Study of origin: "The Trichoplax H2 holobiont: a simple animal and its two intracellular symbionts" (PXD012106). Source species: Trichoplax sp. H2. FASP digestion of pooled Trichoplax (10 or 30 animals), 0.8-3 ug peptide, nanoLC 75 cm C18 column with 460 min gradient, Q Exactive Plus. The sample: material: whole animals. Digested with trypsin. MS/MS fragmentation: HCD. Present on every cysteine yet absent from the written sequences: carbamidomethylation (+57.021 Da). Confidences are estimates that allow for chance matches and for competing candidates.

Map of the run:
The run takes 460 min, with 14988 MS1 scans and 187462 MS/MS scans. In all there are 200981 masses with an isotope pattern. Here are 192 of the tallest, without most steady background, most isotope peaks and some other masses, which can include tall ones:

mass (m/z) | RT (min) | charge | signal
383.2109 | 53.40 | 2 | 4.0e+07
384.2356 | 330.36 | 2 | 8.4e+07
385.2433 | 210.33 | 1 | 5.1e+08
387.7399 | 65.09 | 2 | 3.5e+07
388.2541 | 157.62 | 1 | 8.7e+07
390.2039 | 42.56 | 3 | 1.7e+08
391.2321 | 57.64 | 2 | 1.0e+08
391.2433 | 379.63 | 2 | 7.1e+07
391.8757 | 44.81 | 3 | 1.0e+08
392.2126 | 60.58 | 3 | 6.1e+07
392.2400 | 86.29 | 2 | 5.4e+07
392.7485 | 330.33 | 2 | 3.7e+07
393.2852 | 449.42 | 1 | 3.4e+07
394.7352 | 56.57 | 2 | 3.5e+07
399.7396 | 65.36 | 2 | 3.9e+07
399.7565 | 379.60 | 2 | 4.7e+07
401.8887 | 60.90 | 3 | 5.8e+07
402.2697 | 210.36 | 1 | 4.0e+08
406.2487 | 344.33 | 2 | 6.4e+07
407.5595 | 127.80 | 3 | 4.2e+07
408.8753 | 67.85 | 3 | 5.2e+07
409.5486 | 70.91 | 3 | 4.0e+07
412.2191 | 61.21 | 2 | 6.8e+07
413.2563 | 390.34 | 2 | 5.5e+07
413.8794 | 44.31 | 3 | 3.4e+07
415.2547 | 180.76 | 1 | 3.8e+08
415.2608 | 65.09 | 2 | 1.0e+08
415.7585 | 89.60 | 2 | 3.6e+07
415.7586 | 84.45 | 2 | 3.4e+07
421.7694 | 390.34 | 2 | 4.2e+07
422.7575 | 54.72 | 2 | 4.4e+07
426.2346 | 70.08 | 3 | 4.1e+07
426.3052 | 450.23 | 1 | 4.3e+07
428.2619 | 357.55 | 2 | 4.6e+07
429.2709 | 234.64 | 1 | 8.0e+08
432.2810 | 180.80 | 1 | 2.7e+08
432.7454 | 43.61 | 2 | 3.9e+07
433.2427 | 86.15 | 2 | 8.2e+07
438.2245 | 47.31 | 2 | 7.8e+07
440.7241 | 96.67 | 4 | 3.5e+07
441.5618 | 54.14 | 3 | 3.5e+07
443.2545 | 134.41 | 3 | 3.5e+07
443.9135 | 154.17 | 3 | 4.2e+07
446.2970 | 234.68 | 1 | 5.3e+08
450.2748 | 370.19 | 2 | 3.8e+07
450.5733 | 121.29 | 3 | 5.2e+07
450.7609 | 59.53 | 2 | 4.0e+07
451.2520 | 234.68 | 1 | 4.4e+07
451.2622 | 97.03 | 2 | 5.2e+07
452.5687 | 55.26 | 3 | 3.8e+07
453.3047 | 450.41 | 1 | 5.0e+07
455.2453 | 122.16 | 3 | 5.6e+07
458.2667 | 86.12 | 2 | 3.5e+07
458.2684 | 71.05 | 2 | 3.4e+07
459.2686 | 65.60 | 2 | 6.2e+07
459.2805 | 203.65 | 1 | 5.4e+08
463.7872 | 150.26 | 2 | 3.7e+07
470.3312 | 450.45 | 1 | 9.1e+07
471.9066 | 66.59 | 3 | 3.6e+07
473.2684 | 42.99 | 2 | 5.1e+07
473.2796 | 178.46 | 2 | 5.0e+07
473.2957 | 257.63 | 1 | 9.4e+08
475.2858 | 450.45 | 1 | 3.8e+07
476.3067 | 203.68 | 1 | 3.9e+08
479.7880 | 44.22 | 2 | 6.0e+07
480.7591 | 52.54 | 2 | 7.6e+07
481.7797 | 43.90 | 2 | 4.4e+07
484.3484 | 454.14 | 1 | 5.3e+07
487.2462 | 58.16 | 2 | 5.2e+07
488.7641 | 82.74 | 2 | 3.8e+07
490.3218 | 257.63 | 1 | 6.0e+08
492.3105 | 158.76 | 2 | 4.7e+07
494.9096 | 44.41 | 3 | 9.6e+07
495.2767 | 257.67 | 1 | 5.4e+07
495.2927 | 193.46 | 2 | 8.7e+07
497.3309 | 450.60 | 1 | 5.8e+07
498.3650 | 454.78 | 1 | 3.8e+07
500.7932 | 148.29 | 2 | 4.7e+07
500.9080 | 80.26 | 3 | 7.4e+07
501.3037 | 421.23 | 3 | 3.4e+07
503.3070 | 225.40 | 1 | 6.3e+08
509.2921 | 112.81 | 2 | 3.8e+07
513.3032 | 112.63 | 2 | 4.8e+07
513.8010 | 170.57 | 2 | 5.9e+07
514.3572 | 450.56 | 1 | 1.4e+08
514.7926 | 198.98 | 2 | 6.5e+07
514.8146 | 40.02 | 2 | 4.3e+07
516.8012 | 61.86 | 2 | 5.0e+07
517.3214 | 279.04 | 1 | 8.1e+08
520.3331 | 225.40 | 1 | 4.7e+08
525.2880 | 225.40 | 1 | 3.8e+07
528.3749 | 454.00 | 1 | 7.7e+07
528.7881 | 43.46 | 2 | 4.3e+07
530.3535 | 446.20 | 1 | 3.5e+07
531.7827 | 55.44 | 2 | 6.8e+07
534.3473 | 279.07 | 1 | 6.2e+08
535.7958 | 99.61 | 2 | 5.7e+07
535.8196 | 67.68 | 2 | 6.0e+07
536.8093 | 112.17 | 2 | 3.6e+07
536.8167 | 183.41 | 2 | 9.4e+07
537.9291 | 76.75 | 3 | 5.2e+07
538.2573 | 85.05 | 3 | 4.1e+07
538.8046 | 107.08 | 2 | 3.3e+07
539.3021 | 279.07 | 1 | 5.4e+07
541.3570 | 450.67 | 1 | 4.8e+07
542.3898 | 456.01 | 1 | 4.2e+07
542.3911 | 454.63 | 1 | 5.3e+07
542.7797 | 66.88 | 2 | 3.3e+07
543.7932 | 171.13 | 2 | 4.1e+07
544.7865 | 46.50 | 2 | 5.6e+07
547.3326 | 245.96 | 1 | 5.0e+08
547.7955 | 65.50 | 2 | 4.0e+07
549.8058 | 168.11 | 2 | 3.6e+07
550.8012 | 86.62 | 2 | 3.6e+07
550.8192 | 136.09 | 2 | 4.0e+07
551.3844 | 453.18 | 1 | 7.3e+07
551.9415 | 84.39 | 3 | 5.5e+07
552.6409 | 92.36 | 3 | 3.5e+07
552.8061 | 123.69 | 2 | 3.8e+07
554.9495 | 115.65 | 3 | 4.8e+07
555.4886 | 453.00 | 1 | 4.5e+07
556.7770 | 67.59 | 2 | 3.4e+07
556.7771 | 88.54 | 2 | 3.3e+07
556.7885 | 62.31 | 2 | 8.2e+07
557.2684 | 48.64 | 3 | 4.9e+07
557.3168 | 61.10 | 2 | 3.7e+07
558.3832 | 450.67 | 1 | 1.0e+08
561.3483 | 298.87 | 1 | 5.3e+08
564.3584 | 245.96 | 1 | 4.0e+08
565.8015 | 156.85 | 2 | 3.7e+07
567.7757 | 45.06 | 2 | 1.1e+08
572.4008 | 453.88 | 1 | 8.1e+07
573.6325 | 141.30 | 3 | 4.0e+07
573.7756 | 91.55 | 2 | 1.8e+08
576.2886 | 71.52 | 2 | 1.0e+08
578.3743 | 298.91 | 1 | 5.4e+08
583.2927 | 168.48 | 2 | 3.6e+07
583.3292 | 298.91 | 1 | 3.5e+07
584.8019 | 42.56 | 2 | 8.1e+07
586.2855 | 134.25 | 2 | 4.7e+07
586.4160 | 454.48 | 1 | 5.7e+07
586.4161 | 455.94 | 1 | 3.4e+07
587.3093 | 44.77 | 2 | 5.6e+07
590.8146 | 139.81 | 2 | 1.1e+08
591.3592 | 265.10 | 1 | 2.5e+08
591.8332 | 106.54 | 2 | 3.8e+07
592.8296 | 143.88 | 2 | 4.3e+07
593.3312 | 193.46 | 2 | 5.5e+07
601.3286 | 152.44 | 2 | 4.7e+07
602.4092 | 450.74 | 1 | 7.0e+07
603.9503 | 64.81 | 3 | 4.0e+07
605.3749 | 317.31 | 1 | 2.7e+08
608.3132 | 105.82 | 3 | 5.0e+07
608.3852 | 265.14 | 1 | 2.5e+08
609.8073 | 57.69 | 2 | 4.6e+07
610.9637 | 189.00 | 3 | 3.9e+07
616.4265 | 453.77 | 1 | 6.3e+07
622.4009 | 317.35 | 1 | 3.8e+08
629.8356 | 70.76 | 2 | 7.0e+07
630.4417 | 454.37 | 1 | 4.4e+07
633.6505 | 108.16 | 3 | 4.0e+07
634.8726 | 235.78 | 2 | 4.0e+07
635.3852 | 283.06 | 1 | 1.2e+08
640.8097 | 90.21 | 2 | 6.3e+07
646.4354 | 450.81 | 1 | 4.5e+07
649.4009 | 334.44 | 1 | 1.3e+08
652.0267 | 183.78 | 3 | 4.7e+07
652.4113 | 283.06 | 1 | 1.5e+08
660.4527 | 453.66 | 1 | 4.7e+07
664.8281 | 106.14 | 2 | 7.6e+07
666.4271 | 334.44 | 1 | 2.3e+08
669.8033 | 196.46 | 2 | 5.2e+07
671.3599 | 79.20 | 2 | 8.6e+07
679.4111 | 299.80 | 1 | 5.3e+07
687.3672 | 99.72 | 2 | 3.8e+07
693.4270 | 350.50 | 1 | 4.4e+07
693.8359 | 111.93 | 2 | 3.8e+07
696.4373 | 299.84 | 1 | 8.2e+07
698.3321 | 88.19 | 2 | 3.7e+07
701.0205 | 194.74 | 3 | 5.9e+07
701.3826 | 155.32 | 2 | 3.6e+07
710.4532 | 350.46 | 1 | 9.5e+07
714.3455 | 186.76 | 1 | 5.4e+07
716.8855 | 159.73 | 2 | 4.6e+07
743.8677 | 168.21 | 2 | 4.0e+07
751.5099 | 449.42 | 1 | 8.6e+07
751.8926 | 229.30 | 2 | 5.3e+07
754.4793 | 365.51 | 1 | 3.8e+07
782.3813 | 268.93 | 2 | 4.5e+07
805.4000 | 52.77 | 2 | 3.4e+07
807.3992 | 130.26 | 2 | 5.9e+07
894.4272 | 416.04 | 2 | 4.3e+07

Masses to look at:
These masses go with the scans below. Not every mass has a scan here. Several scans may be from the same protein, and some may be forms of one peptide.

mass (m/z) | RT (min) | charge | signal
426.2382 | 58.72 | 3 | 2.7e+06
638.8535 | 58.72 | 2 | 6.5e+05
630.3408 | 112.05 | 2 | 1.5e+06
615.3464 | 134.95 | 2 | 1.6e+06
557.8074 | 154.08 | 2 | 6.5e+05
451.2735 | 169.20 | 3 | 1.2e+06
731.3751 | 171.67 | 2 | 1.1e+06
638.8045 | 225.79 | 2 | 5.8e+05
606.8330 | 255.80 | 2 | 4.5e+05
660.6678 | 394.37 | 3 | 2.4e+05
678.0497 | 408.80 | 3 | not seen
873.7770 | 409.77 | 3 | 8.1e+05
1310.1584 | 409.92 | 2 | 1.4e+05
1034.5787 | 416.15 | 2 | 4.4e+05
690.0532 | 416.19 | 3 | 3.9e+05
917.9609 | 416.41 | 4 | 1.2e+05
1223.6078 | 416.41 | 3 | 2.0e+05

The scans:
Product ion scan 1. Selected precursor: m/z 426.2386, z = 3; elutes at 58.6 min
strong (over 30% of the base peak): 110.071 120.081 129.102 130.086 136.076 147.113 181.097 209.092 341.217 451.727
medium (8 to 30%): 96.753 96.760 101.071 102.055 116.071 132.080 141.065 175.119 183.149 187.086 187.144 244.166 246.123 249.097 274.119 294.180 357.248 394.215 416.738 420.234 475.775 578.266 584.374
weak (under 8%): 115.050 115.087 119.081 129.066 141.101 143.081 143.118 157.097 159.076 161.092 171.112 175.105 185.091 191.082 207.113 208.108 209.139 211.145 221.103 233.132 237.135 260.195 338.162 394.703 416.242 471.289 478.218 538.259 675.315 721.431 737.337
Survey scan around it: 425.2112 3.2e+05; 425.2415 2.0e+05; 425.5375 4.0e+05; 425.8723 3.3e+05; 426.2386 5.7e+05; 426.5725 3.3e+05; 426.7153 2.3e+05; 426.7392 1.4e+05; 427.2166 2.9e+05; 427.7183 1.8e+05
Suggested sequence: QPTTQHLNPIK (prob. 99%)
Protein: 2-hydroxyacyl-CoA lyase 2 (TRIADDRAFT_51690, B3RKI2, Trichoplax adhaerens)
What each peak is:
y(1) +K	147.11
y(2) +I	260.20
y(3) +P	357.25
y(4) +N	471.29
y(5) +L	584.37
y(6) +H	721.43
y(8)++ +TQ	475.78
y(1)-H2O	129.10
y(1)-NH3	130.09
y(7)-NH3++	416.74
b(2)-H2O	208.11
b(2)-NH3	209.09
b(5)-H2O	538.26
b(6)-H2O	675.32
b(6)-H2O++	338.16
b(7)-H2O++	394.70
b(8)-H2O++	451.73
a(1)	101.07
precursor-H2O+++	420.23
imm(H)	110.07

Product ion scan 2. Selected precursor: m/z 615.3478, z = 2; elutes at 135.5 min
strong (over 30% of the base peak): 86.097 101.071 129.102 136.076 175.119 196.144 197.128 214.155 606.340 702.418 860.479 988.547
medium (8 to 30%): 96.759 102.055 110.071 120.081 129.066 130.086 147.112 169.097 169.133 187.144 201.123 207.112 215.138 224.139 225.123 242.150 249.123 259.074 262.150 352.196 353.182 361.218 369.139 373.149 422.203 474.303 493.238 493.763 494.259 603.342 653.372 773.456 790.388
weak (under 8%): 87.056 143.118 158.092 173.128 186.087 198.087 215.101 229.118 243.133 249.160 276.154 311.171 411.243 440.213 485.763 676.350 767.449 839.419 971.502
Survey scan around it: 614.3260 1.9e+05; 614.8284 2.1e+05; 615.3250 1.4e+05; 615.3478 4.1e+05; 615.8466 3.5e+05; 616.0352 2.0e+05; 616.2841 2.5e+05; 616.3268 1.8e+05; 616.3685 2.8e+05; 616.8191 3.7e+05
Suggested sequence: QIQSAVEIVSR (prob. 99%)
Protein: 2-hydroxyacyl-CoA lyase 2 (TRIADDRAFT_51690, B3RKI2, Trichoplax adhaerens)
What each peak is:
y(1) +R	175.12
y(2) +S	262.15
y(3) +V	361.22
y(4) +I	474.30
y(5) +E	603.34
y(6) +V	702.42
y(7) +A	773.46
y(8) +S	860.48
y(9) +Q	988.55
b(2) +QI	242.15
y(1)-NH3	158.09
y(9)-NH3	971.50
y(9)-H2O++	485.76
b(2)-H2O	224.14
b(2)-NH3	225.12
b(3)-H2O	352.20
b(3)-NH3	353.18
b(4)-NH3	440.21
a(1)	101.07
a(2)	214.16
precursor-H2O++	606.34
int VE-CO	201.12
int EI-CO	215.14
int VE	229.12
int EI	243.13
imm(L/I)	86.10
imm(E)	102.06

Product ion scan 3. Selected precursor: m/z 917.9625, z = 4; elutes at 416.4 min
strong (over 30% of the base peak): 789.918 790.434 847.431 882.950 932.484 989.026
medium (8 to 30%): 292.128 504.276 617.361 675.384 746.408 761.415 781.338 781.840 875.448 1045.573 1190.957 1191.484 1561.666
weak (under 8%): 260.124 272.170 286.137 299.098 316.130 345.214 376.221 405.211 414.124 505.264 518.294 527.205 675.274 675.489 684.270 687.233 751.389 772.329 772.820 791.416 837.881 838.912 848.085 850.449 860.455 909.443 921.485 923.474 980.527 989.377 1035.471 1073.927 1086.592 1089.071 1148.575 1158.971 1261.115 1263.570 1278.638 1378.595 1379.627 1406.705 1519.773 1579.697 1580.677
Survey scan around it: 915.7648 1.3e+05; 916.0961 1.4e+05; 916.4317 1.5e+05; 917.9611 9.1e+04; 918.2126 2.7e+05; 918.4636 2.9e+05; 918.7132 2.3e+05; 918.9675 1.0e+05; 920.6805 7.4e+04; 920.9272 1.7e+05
Suggested sequence: VLYQLEECLDDNSILVADGGDFVGTAAYVLRPR (prob. 99%)
Protein: 2-hydroxyacyl-CoA lyase 2 (TRIADDRAFT_51690, B3RKI2, Trichoplax adhaerens)
What each peak is:
y(2) +PR	272.17
y(12)++	675.38
y(14)++ +GD	761.42
y(15)++ +G	789.92
y(16)++ +D	847.43
y(17)++ +A	882.95
y(18)++ +V	932.48
y(19)++ +L	989.03
y(20)++ +I	1045.57
y(21)++ +S	1089.07
y(24)++ +DDN	1261.12
b(3) +VLY	376.22
b(4) +Q	504.28
b(5) +L	617.36
b(6) +E	746.41
b(7) +E	875.45
b(8) +C	1035.47
b(9) +L	1148.58
b(10) +D	1263.57
b(11) +D	1378.60
b(13) +NS	1579.70
y(10)-NH3	1086.59
y(16)-NH3++	838.91
y(18)-H2O++	923.47
y(19)-NH3++	980.53
b(13)-H2O	1561.67
int VAD	286.14
int YQ	292.13
int LYQ	405.21
int LYQL	518.29

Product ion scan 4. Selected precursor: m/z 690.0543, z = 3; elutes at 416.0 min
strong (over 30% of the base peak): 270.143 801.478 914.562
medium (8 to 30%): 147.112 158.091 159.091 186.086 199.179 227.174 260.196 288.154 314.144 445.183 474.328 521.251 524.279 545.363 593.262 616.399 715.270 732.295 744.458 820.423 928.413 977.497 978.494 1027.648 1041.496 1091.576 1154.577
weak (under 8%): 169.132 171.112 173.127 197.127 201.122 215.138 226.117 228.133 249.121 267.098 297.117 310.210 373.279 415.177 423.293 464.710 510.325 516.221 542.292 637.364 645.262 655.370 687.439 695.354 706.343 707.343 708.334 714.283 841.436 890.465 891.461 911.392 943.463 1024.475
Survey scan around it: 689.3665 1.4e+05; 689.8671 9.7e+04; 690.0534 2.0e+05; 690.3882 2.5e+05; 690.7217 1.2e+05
Suggested sequence: NAQMAESPVLLIGGAAATLLK (prob. 99%)
Protein: 2-hydroxyacyl-CoA lyase 2 (TRIADDRAFT_51690, B3RKI2, Trichoplax adhaerens)
What each peak is:
y(1) +K	147.11
y(2) +L	260.20
y(3) +L	373.28
y(4) +T	474.33
y(5) +A	545.36
y(6) +A	616.40
y(7) +A	687.44
y(8) +G	744.46
y(9) +G	801.48
y(10) +I	914.56
y(11) +L	1027.65
b(2) +NA	186.09
b(3) +Q	314.14
b(4) +M	445.18
b(5) +A	516.22
b(6) +E	645.26
b(7) +S	732.30
b(9) +PV	928.41
b(10) +L	1041.50
b(11) +L	1154.58
b(3)-NH3	297.12
b(7)-H2O	714.28
b(7)-NH3	715.27
b(9)-NH3	911.39
b(10)-NH3	1024.48
a(2)	158.09
int PV-CO	169.13
int IG	171.11
int PV	197.13
int LL-CO	199.18
int TL	215.14
int LL	227.17
int IGG	228.13
int PVL	310.21
int PVLL	423.29

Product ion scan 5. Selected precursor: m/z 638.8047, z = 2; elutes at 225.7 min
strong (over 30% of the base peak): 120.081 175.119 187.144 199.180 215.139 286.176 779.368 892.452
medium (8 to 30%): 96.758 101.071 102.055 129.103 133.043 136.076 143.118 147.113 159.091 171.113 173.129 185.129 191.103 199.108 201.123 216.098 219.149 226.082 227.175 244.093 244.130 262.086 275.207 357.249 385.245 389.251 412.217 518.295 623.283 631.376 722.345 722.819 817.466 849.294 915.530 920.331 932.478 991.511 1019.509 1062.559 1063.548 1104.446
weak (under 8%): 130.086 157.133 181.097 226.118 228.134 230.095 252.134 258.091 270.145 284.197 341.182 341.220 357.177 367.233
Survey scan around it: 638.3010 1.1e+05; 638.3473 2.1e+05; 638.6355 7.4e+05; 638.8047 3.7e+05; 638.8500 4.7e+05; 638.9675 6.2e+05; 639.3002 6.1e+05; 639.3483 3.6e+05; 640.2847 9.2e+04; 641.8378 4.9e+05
Suggested sequence: CPSDWLETLR (prob. 90%)
Protein: 2-hydroxyacyl-CoA lyase 2 (TRIADDRAFT_51690, B3RKI2, Trichoplax adhaerens)
What each peak is:
y(1) +R	175.12
y(3) +TL	389.25
y(4) +E	518.30
y(5) +L	631.38
y(6) +W	817.47
y(7) +D	932.48
y(8) +S	1019.51
b(2) +CP	258.09
a(1)	133.04
a(2)	230.10
imm(E)	102.06
imm(W)	159.09
Likely also present: TIAVIGVGEFDR [z=2] - b(2) 215.14, b(3) 286.18, b(4) 385.25, y(5) 623.28, y(6) 722.35, y(7) 779.37, y(8) 892.45, y(10) 1062.56

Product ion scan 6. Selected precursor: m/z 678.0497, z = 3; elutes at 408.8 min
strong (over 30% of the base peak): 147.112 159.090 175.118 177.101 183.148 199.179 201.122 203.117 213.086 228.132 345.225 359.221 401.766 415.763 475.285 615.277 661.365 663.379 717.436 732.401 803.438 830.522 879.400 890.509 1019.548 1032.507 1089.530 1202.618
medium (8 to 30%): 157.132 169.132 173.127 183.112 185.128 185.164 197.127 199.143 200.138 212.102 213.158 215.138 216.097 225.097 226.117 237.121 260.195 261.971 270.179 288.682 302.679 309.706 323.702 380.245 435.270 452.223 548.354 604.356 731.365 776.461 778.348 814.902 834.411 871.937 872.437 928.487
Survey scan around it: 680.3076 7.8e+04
Suggested sequence: HKAPVLAIIGNDAAWSQIK (prob. 99%)
Protein: 2-hydroxyacyl-CoA lyase 2 (TRIADDRAFT_51690, B3RKI2, Trichoplax adhaerens)
What each peak is:
y(1) +K	147.11
y(2) +I	260.20
y(4) +SQ	475.29
y(5) +W	661.37
y(6) +A	732.40
y(7) +A	803.44
y(9) +ND	1032.51
y(10) +G	1089.53
y(11) +I	1202.62
b(6)++	323.70
b(7) +A	717.44
b(7)++	359.22
b(8) +I	830.52
b(8)++	415.76
imm(W)	159.09

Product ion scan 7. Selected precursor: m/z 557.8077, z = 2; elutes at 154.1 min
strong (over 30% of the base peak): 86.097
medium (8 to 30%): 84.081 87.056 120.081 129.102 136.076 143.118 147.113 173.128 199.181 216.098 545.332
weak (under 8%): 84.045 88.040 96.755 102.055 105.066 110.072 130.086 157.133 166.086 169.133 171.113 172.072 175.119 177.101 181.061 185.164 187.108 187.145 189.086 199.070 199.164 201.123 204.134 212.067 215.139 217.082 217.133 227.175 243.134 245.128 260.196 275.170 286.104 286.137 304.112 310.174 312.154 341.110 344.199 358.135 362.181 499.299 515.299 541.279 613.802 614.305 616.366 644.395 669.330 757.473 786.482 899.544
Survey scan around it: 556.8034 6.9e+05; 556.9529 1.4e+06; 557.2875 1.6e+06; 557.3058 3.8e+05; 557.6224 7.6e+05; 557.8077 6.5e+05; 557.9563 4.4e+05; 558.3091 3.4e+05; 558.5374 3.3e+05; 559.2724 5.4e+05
Suggested sequence: NGGELVGEVLK (prob. 99%)
Protein: 2-hydroxyacyl-CoA lyase 2 (TRIADDRAFT_51690, B3RKI2, Trichoplax adhaerens)
What each peak is:
y(1) +K	147.11
y(2) +L	260.20
y(5) +GEV	545.33
y(6) +V	644.40
y(7) +L	757.47
b(2) +NG	172.07
b(4) +GE	358.14
y(1)-H2O	129.10
y(1)-NH3	130.09
b(3)-NH3	212.07
b(4)-NH3	341.11
a(1)	87.06
int VGE	286.14
imm(E-H2O)	84.05
imm(K-NH3)	84.08
imm(L/I)	86.10
imm(E)	102.06

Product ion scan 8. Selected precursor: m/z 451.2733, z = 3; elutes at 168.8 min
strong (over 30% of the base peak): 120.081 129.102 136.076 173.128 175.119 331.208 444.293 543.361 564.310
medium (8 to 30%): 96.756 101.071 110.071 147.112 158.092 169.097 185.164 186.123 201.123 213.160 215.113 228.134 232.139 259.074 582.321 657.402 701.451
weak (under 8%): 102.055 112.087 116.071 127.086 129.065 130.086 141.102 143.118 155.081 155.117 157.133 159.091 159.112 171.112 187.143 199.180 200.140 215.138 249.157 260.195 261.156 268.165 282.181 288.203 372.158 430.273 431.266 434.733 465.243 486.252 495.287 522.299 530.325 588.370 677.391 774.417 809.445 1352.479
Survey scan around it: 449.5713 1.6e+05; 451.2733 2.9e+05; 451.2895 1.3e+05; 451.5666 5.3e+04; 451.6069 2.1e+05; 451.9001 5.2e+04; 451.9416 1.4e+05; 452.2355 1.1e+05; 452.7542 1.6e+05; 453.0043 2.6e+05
Suggested sequence: EGKPAVLNVLVGR (prob. 99%)
Protein: 2-hydroxyacyl-CoA lyase 2 (TRIADDRAFT_51690, B3RKI2, Trichoplax adhaerens)
What each peak is:
y(1) +R	175.12
y(2) +G	232.14
y(3) +V	331.21
y(4) +L	444.29
y(5) +V	543.36
y(6) +N	657.40
b(6)	582.32
b(8) +LN	809.45
y(1)-NH3	158.09
y(2)-NH3	215.11
b(5)-H2O	465.24
b(6)-H2O	564.31
b(7)-H2O	677.39
a(1)	102.06
int PA-CO	141.10
int AV-CO	143.12
int PA	169.10
int AV	171.11
int VL-CO	185.16
int GK	186.12
int LN-CO	200.14
int VL	213.16
int LN	228.13
int PAV	268.17
int PAVLN	495.29
imm(R-NH3)	112.09

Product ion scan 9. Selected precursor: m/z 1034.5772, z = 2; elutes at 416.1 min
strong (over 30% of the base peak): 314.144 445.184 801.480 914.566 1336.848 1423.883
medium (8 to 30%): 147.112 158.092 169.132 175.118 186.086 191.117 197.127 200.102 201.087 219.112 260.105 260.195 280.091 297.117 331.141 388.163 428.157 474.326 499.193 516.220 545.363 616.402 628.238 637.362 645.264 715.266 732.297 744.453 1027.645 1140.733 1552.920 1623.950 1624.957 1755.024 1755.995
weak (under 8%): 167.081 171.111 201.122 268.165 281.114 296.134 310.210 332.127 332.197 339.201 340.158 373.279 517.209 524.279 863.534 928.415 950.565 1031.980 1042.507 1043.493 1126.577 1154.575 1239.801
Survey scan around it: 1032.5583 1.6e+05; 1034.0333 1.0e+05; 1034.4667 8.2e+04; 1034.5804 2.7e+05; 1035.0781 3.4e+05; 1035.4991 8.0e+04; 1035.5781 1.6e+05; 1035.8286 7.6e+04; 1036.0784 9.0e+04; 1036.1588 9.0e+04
Same neutral mass as scan 4, at another charge and at about the same time. Shared peaks include scan 4's y(3), y(4), y(5), y(6), y(8), y(9), y(10) and y(11).
Suggested sequence: NAQMAESPVLLIGGAAATLLK (prob. 99%)
Protein: 2-hydroxyacyl-CoA lyase 2 (TRIADDRAFT_51690, B3RKI2, Trichoplax adhaerens)
What each peak is:
y(1) +K	147.11
y(2) +L	260.20
y(3) +L	373.28
y(4) +T	474.33
y(5) +A	545.36
y(6) +A	616.40
y(8) +GA	744.45
y(9) +G	801.48
y(10) +I	914.57
y(11) +L	1027.65
y(12) +L	1140.73
y(13) +V	1239.80
y(14) +P	1336.85
y(15) +S	1423.88
y(16) +E	1552.92
y(17) +A	1623.95
b(2) +NA	186.09
b(3) +Q	314.14
b(4) +M	445.18
b(5) +A	516.22
b(6) +E	645.26
b(7) +S	732.30
b(9) +PV	928.42
b(11) +LL	1154.58
b(3)-H2O	296.13
b(3)-NH3	297.12
b(4)-NH3	428.16
b(5)-NH3	499.19
b(6)-NH3	628.24
b(7)-NH3	715.27
a(2)	158.09
int PV-CO	169.13
int IG	171.11
int PV	197.13
int AQ	200.10
int AE	201.09
int QM	260.11
int PVL	310.21
int AQM	331.14
int MAE	332.13
y(17) isotope	1624.96

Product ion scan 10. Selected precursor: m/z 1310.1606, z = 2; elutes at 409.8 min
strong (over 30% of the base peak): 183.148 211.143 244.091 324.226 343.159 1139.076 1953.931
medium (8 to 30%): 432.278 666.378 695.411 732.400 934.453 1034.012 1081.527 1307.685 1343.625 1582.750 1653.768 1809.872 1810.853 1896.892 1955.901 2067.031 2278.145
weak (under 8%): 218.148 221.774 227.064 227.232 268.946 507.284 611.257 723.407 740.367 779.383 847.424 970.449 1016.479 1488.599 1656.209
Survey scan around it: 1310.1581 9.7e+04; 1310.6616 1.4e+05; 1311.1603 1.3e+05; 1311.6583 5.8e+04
Suggested sequence: DQVPLLGSGVACDLLFSDYHTIAK (prob. 99%)
Protein: 2-hydroxyacyl-CoA lyase 2 (TRIADDRAFT_51690, B3RKI2, Trichoplax adhaerens)
What each peak is:
y(2) +AK	218.15
y(4) +TI	432.28
y(6) +YH	732.40
y(7) +D	847.42
y(8) +S	934.45
y(9) +F	1081.53
y(11) +LL	1307.69
y(13) +CD	1582.75
y(14) +A	1653.77
y(16) +GV	1809.87
y(17) +S	1896.89
y(18) +G	1953.93
y(19) +L	2067.03
y(19)++	1034.01
y(21)++ +PL	1139.08
b(2) +DQ	244.09
b(3) +V	343.16
b(6) +PLL	666.38
b(7) +G	723.41
b(2)-NH3	227.06
int PL-CO	183.15
int PL	211.14
int PLL	324.23

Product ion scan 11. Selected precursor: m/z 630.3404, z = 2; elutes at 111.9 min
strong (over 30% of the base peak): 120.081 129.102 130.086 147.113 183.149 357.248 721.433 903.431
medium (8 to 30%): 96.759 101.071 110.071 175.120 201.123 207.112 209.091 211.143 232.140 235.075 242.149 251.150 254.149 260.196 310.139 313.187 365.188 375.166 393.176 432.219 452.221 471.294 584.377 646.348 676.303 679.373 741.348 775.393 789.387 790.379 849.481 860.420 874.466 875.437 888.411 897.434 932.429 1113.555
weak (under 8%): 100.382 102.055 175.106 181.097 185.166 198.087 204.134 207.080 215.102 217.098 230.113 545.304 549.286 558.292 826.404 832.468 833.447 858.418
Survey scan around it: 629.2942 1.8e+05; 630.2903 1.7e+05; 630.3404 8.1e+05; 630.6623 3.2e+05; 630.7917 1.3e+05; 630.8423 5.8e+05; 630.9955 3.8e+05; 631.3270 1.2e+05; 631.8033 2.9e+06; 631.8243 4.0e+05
Relative to scan 1, this peptide measures about 17.03 Da lighter. The peaks in common include that scan's y(1), y(2), y(3), y(4), y(5) and y(6).
Suggested sequence: (pyro)-QPTTQHLNPIK (prob. 99%)
Protein: 2-hydroxyacyl-CoA lyase 2 (TRIADDRAFT_51690, B3RKI2, Trichoplax adhaerens)
What each peak is:
y(1) +K	147.11
y(2) +I	260.20
y(3) +P	357.25
y(4) +N	471.29
y(5) +L	584.38
y(6) +H	721.43
b(2) +(pyro)-QP	209.09
b(3) +T	310.14
b(6) +TQH	676.30
b(7) +L	789.39
b(8) +N	903.43
b(8)++	452.22
y(1)-H2O	129.10
y(1)-NH3	130.09
y(7)-NH3	832.47
b(4)-H2O	393.18
a(2)	181.10
a(8)	875.44
int PI-CO	183.15
int PI	211.14
int TQ	230.11
int HL	251.15
imm(Q)	101.07
imm(H)	110.07

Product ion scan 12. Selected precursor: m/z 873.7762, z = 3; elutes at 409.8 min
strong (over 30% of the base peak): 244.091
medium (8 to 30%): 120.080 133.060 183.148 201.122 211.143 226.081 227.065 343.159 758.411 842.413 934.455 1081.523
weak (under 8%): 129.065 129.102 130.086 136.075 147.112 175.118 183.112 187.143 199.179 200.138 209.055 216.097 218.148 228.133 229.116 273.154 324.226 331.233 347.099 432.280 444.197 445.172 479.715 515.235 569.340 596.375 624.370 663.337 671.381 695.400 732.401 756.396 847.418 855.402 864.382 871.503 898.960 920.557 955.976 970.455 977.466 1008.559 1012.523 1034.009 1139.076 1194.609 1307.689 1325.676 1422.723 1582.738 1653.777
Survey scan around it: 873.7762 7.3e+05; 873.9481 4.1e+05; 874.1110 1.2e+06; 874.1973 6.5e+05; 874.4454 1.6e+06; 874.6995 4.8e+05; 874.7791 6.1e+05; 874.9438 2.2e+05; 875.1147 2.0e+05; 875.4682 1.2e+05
Same neutral mass as scan 10, in a different charge state and at about the same time. The peaks in common include that scan's y(7), y(8), y(9), y(11), y(13), y(14), y(19)++ and y(21)++.
Suggested sequence: DQVPLLGSGVACDLLFSDYHTIAK (prob. 99%)
Protein: 2-hydroxyacyl-CoA lyase 2 (TRIADDRAFT_51690, B3RKI2, Trichoplax adhaerens)
What each peak is:
y(1) +K	147.11
y(2) +A	218.15
y(3) +I	331.23
y(4) +T	432.28
y(5) +H	569.34
y(6) +Y	732.40
y(7) +D	847.42
y(8) +S	934.46
y(9) +F	1081.52
y(10) +L	1194.61
y(11) +L	1307.69
y(12) +D	1422.72
y(13) +C	1582.74
y(14) +A	1653.78
y(18)++	977.47
y(19)++ +L	1034.01
y(21)++ +PL	1139.08
b(2) +DQ	244.09
b(3) +V	343.16
y(1)-H2O	129.10
y(1)-NH3	130.09
y(2)-H2O	200.14
y(2)-NH3	201.12
b(2)-H2O	226.08
b(2)-NH3	227.07
a(2)	216.10
int PL-CO	183.15
int PL	211.14
int QV	228.13
int DL	229.12
int PLL	324.23
int ACD	347.10
imm(F)	120.08
imm(Y)	136.08

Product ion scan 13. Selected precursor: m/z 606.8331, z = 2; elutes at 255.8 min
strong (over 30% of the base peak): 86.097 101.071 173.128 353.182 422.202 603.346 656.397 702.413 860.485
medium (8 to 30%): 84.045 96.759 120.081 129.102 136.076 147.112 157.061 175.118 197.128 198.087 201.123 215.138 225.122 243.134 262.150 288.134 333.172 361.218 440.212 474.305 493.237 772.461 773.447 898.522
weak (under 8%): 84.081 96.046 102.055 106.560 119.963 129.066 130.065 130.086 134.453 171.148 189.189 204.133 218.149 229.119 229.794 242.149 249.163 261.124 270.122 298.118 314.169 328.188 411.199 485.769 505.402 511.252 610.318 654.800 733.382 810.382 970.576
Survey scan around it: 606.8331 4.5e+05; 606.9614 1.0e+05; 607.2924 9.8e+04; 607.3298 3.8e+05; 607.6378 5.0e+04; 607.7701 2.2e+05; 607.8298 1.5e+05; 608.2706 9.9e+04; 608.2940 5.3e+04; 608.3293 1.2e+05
Relative to scan 2, the neutral mass is about 17.03 Da lighter. Recurring here: that scan's y(1), y(2), y(3), y(4), y(5), y(6), y(7) and y(8). Shifted by that mass: that scan's b(2) to 225.12.
Suggested sequence: (pyro)-QIQSAVEIVSR (prob. 99%)
Protein: 2-hydroxyacyl-CoA lyase 2 (TRIADDRAFT_51690, B3RKI2, Trichoplax adhaerens)
What each peak is:
y(1) +R	175.12
y(2) +S	262.15
y(3) +V	361.22
y(4) +I	474.31
y(5) +E	603.35
y(6) +V	702.41
y(7) +A	773.45
y(8) +S	860.49
b(2) +(pyro)-QI	225.12
b(3) +Q	353.18
b(4) +S	440.21
b(5) +A	511.25
b(6) +V	610.32
y(9)-H2O++	485.77
b(4)-H2O	422.20
b(5)-H2O	493.24
a(1)	84.05
a(2)	197.13
int VE-CO	201.12
int EI-CO	215.14
int VE	229.12
int IQ	242.15
int EI	243.13
imm(L/I)	86.10
imm(Q)	101.07
imm(E)	102.06

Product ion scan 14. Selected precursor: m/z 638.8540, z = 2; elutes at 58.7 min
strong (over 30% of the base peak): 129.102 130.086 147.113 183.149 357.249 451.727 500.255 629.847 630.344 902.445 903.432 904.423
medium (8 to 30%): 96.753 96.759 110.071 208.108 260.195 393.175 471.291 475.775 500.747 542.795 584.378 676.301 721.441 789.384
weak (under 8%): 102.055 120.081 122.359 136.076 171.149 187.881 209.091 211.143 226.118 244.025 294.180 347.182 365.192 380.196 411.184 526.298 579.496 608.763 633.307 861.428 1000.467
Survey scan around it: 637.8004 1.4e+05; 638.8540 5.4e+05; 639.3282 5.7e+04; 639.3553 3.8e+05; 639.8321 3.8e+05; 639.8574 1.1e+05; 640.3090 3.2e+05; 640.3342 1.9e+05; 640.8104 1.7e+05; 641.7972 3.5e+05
Same neutral mass as scan 1, in a different charge state and at about the same time. Shared peaks include scan 1's y(1), y(2), y(3), y(4), y(5), y(6) and y(8)++.
Suggested sequence: QPTTQHLNPIK (prob. 99%)
Protein: 2-hydroxyacyl-CoA lyase 2 (TRIADDRAFT_51690, B3RKI2, Trichoplax adhaerens)
What each peak is:
y(1) +K	147.11
y(2) +I	260.20
y(3) +P	357.25
y(4) +N	471.29
y(5) +L	584.38
y(6) +H	721.44
y(8)++ +TQ	475.78
y(9)++ +T	526.30
b(2) +QP	226.12
y(1)-H2O	129.10
y(1)-NH3	130.09
b(2)-H2O	208.11
b(2)-NH3	209.09
b(4)-NH3	411.18
b(6)-NH3	676.30
b(7)-NH3	789.38
b(8)-H2O	902.45
b(8)-NH3	903.43
b(8)-H2O++	451.73
b(9)-NH3	1000.47
b(9)-H2O++	500.26
b(9)-NH3++	500.75
precursor-H2O++	629.85
precursor-NH3++	630.34
int PI-CO	183.15
int PI	211.14
int HLN	365.19
imm(H)	110.07

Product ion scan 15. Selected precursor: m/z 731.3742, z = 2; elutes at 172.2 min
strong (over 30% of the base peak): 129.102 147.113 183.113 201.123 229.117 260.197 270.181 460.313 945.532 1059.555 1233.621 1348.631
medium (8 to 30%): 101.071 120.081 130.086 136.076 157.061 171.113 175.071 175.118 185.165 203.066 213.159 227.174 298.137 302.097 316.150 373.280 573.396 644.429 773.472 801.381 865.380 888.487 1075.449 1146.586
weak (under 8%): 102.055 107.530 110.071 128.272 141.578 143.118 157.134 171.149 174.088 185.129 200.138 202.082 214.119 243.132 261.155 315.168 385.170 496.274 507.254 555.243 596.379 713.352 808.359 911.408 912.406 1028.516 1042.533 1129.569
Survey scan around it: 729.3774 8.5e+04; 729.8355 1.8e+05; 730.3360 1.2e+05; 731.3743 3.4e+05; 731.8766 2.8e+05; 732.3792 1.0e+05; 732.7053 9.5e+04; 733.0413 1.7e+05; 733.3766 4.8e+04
Suggested sequence: IDSSNGDEAISIIK (prob. 99%)
Protein: 2-hydroxyacyl-CoA lyase 2 (TRIADDRAFT_51690, B3RKI2, Trichoplax adhaerens)
What each peak is:
y(1) +K	147.11
y(2) +I	260.20
y(3) +I	373.28
y(4) +S	460.31
y(5) +I	573.40
y(6) +A	644.43
y(7) +E	773.47
y(8) +D	888.49
y(9) +G	945.53
y(10) +N	1059.56
y(11) +S	1146.59
y(12) +S	1233.62
b(2) +ID	229.12
b(3) +S	316.15
y(1)-H2O	129.10
y(1)-NH3	130.09
y(10)-NH3	1042.53
y(11)-NH3	1129.57
b(3)-H2O	298.14
b(4)-H2O	385.17
a(2)	201.12
int SS-H2O	157.06
int AI-CO	157.13
int SN-CO	174.09
int SS	175.07
int AI	185.13
int SN	202.08
int DS	203.07
int II	227.17
int GDE	302.10
imm(E)	102.06

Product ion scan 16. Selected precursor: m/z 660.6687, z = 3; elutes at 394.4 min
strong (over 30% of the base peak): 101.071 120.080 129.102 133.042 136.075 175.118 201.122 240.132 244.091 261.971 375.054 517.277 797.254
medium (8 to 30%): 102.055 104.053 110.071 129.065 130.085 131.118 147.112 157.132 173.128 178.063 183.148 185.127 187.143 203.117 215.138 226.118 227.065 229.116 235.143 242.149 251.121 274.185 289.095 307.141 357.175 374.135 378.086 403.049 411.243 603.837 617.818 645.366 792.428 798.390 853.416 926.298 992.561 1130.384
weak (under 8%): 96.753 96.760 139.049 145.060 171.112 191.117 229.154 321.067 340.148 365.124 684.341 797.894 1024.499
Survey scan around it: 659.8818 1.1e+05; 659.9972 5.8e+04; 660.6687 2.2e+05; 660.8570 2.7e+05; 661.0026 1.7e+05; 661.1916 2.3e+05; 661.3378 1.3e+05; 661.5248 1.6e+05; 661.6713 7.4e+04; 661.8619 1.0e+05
Suggested sequence: GSLQDIDQMSLFKPLCK (prob. 99%)
Protein: 2-hydroxyacyl-CoA lyase 2 (TRIADDRAFT_51690, B3RKI2, Trichoplax adhaerens)
What each peak is:
y(1) +K	147.11
y(2) +C	307.14
y(4) +PL	517.28
y(5) +K	645.37
y(6) +F	792.43
y(8) +SL	992.56
y(13)++	797.89
b(2) +GS	145.06
y(1)-H2O	129.10
y(1)-NH3	130.09
y(10)-NH3++	617.82
y(14)-NH3++	853.42
b(3)-H2O	240.13
int LQD	357.18
imm(Q)	101.07
imm(M)	104.05
imm(F)	120.08
imm(C(cam))	133.04
y(13)++ isotope	798.39

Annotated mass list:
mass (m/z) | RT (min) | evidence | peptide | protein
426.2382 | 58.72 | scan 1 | QPTTQHLNPIK | 2-hydroxyacyl-CoA lyase 2 (B3RKI2)
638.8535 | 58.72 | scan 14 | QPTTQHLNPIK | 2-hydroxyacyl-CoA lyase 2 (B3RKI2)
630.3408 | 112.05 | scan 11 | (pyro)-QPTTQHLNPIK | 2-hydroxyacyl-CoA lyase 2 (B3RKI2)
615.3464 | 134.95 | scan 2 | QIQSAVEIVSR | 2-hydroxyacyl-CoA lyase 2 (B3RKI2)
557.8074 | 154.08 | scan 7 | NGGELVGEVLK | 2-hydroxyacyl-CoA lyase 2 (B3RKI2)
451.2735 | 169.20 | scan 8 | EGKPAVLNVLVGR | 2-hydroxyacyl-CoA lyase 2 (B3RKI2)
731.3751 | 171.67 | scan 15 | IDSSNGDEAISIIK | 2-hydroxyacyl-CoA lyase 2 (B3RKI2)
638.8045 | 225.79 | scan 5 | CPSDWLETLR | 2-hydroxyacyl-CoA lyase 2 (B3RKI2)
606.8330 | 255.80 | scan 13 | (pyro)-QIQSAVEIVSR | 2-hydroxyacyl-CoA lyase 2 (B3RKI2)
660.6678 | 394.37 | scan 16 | GSLQDIDQMSLFKPLCK | 2-hydroxyacyl-CoA lyase 2 (B3RKI2)
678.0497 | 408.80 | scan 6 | HKAPVLAIIGNDAAWSQIK | 2-hydroxyacyl-CoA lyase 2 (B3RKI2)
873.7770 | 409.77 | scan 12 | DQVPLLGSGVACDLLFSDYHTIAK | 2-hydroxyacyl-CoA lyase 2 (B3RKI2)
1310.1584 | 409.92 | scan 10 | DQVPLLGSGVACDLLFSDYHTIAK | 2-hydroxyacyl-CoA lyase 2 (B3RKI2)
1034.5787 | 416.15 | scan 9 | NAQMAESPVLLIGGAAATLLK | 2-hydroxyacyl-CoA lyase 2 (B3RKI2)
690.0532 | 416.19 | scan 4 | NAQMAESPVLLIGGAAATLLK | 2-hydroxyacyl-CoA lyase 2 (B3RKI2)
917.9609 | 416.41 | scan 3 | VLYQLEECLDDNSILVADGGDFVGTAAYVLRPR | 2-hydroxyacyl-CoA lyase 2 (B3RKI2)
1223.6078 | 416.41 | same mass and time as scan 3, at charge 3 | VLYQLEECLDDNSILVADGGDFVGTAAYVLRPR | 2-hydroxyacyl-CoA lyase 2 (B3RKI2)

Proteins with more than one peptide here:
- Scans 1, 2, 3, 4, 5, 6, 7, 8, 9, 10, 11, 12, 13, 14, 15 and 16: 11 peptides of 2-hydroxyacyl-CoA lyase 2 (TRIADDRAFT_51690, B3RKI2, Trichoplax adhaerens). These scans cover residues 76-86, 158-178, 181-197, 295-305, 437-446, 462-505, 560-578, 580-603, 612-625 and 633-645 of its 655 residues.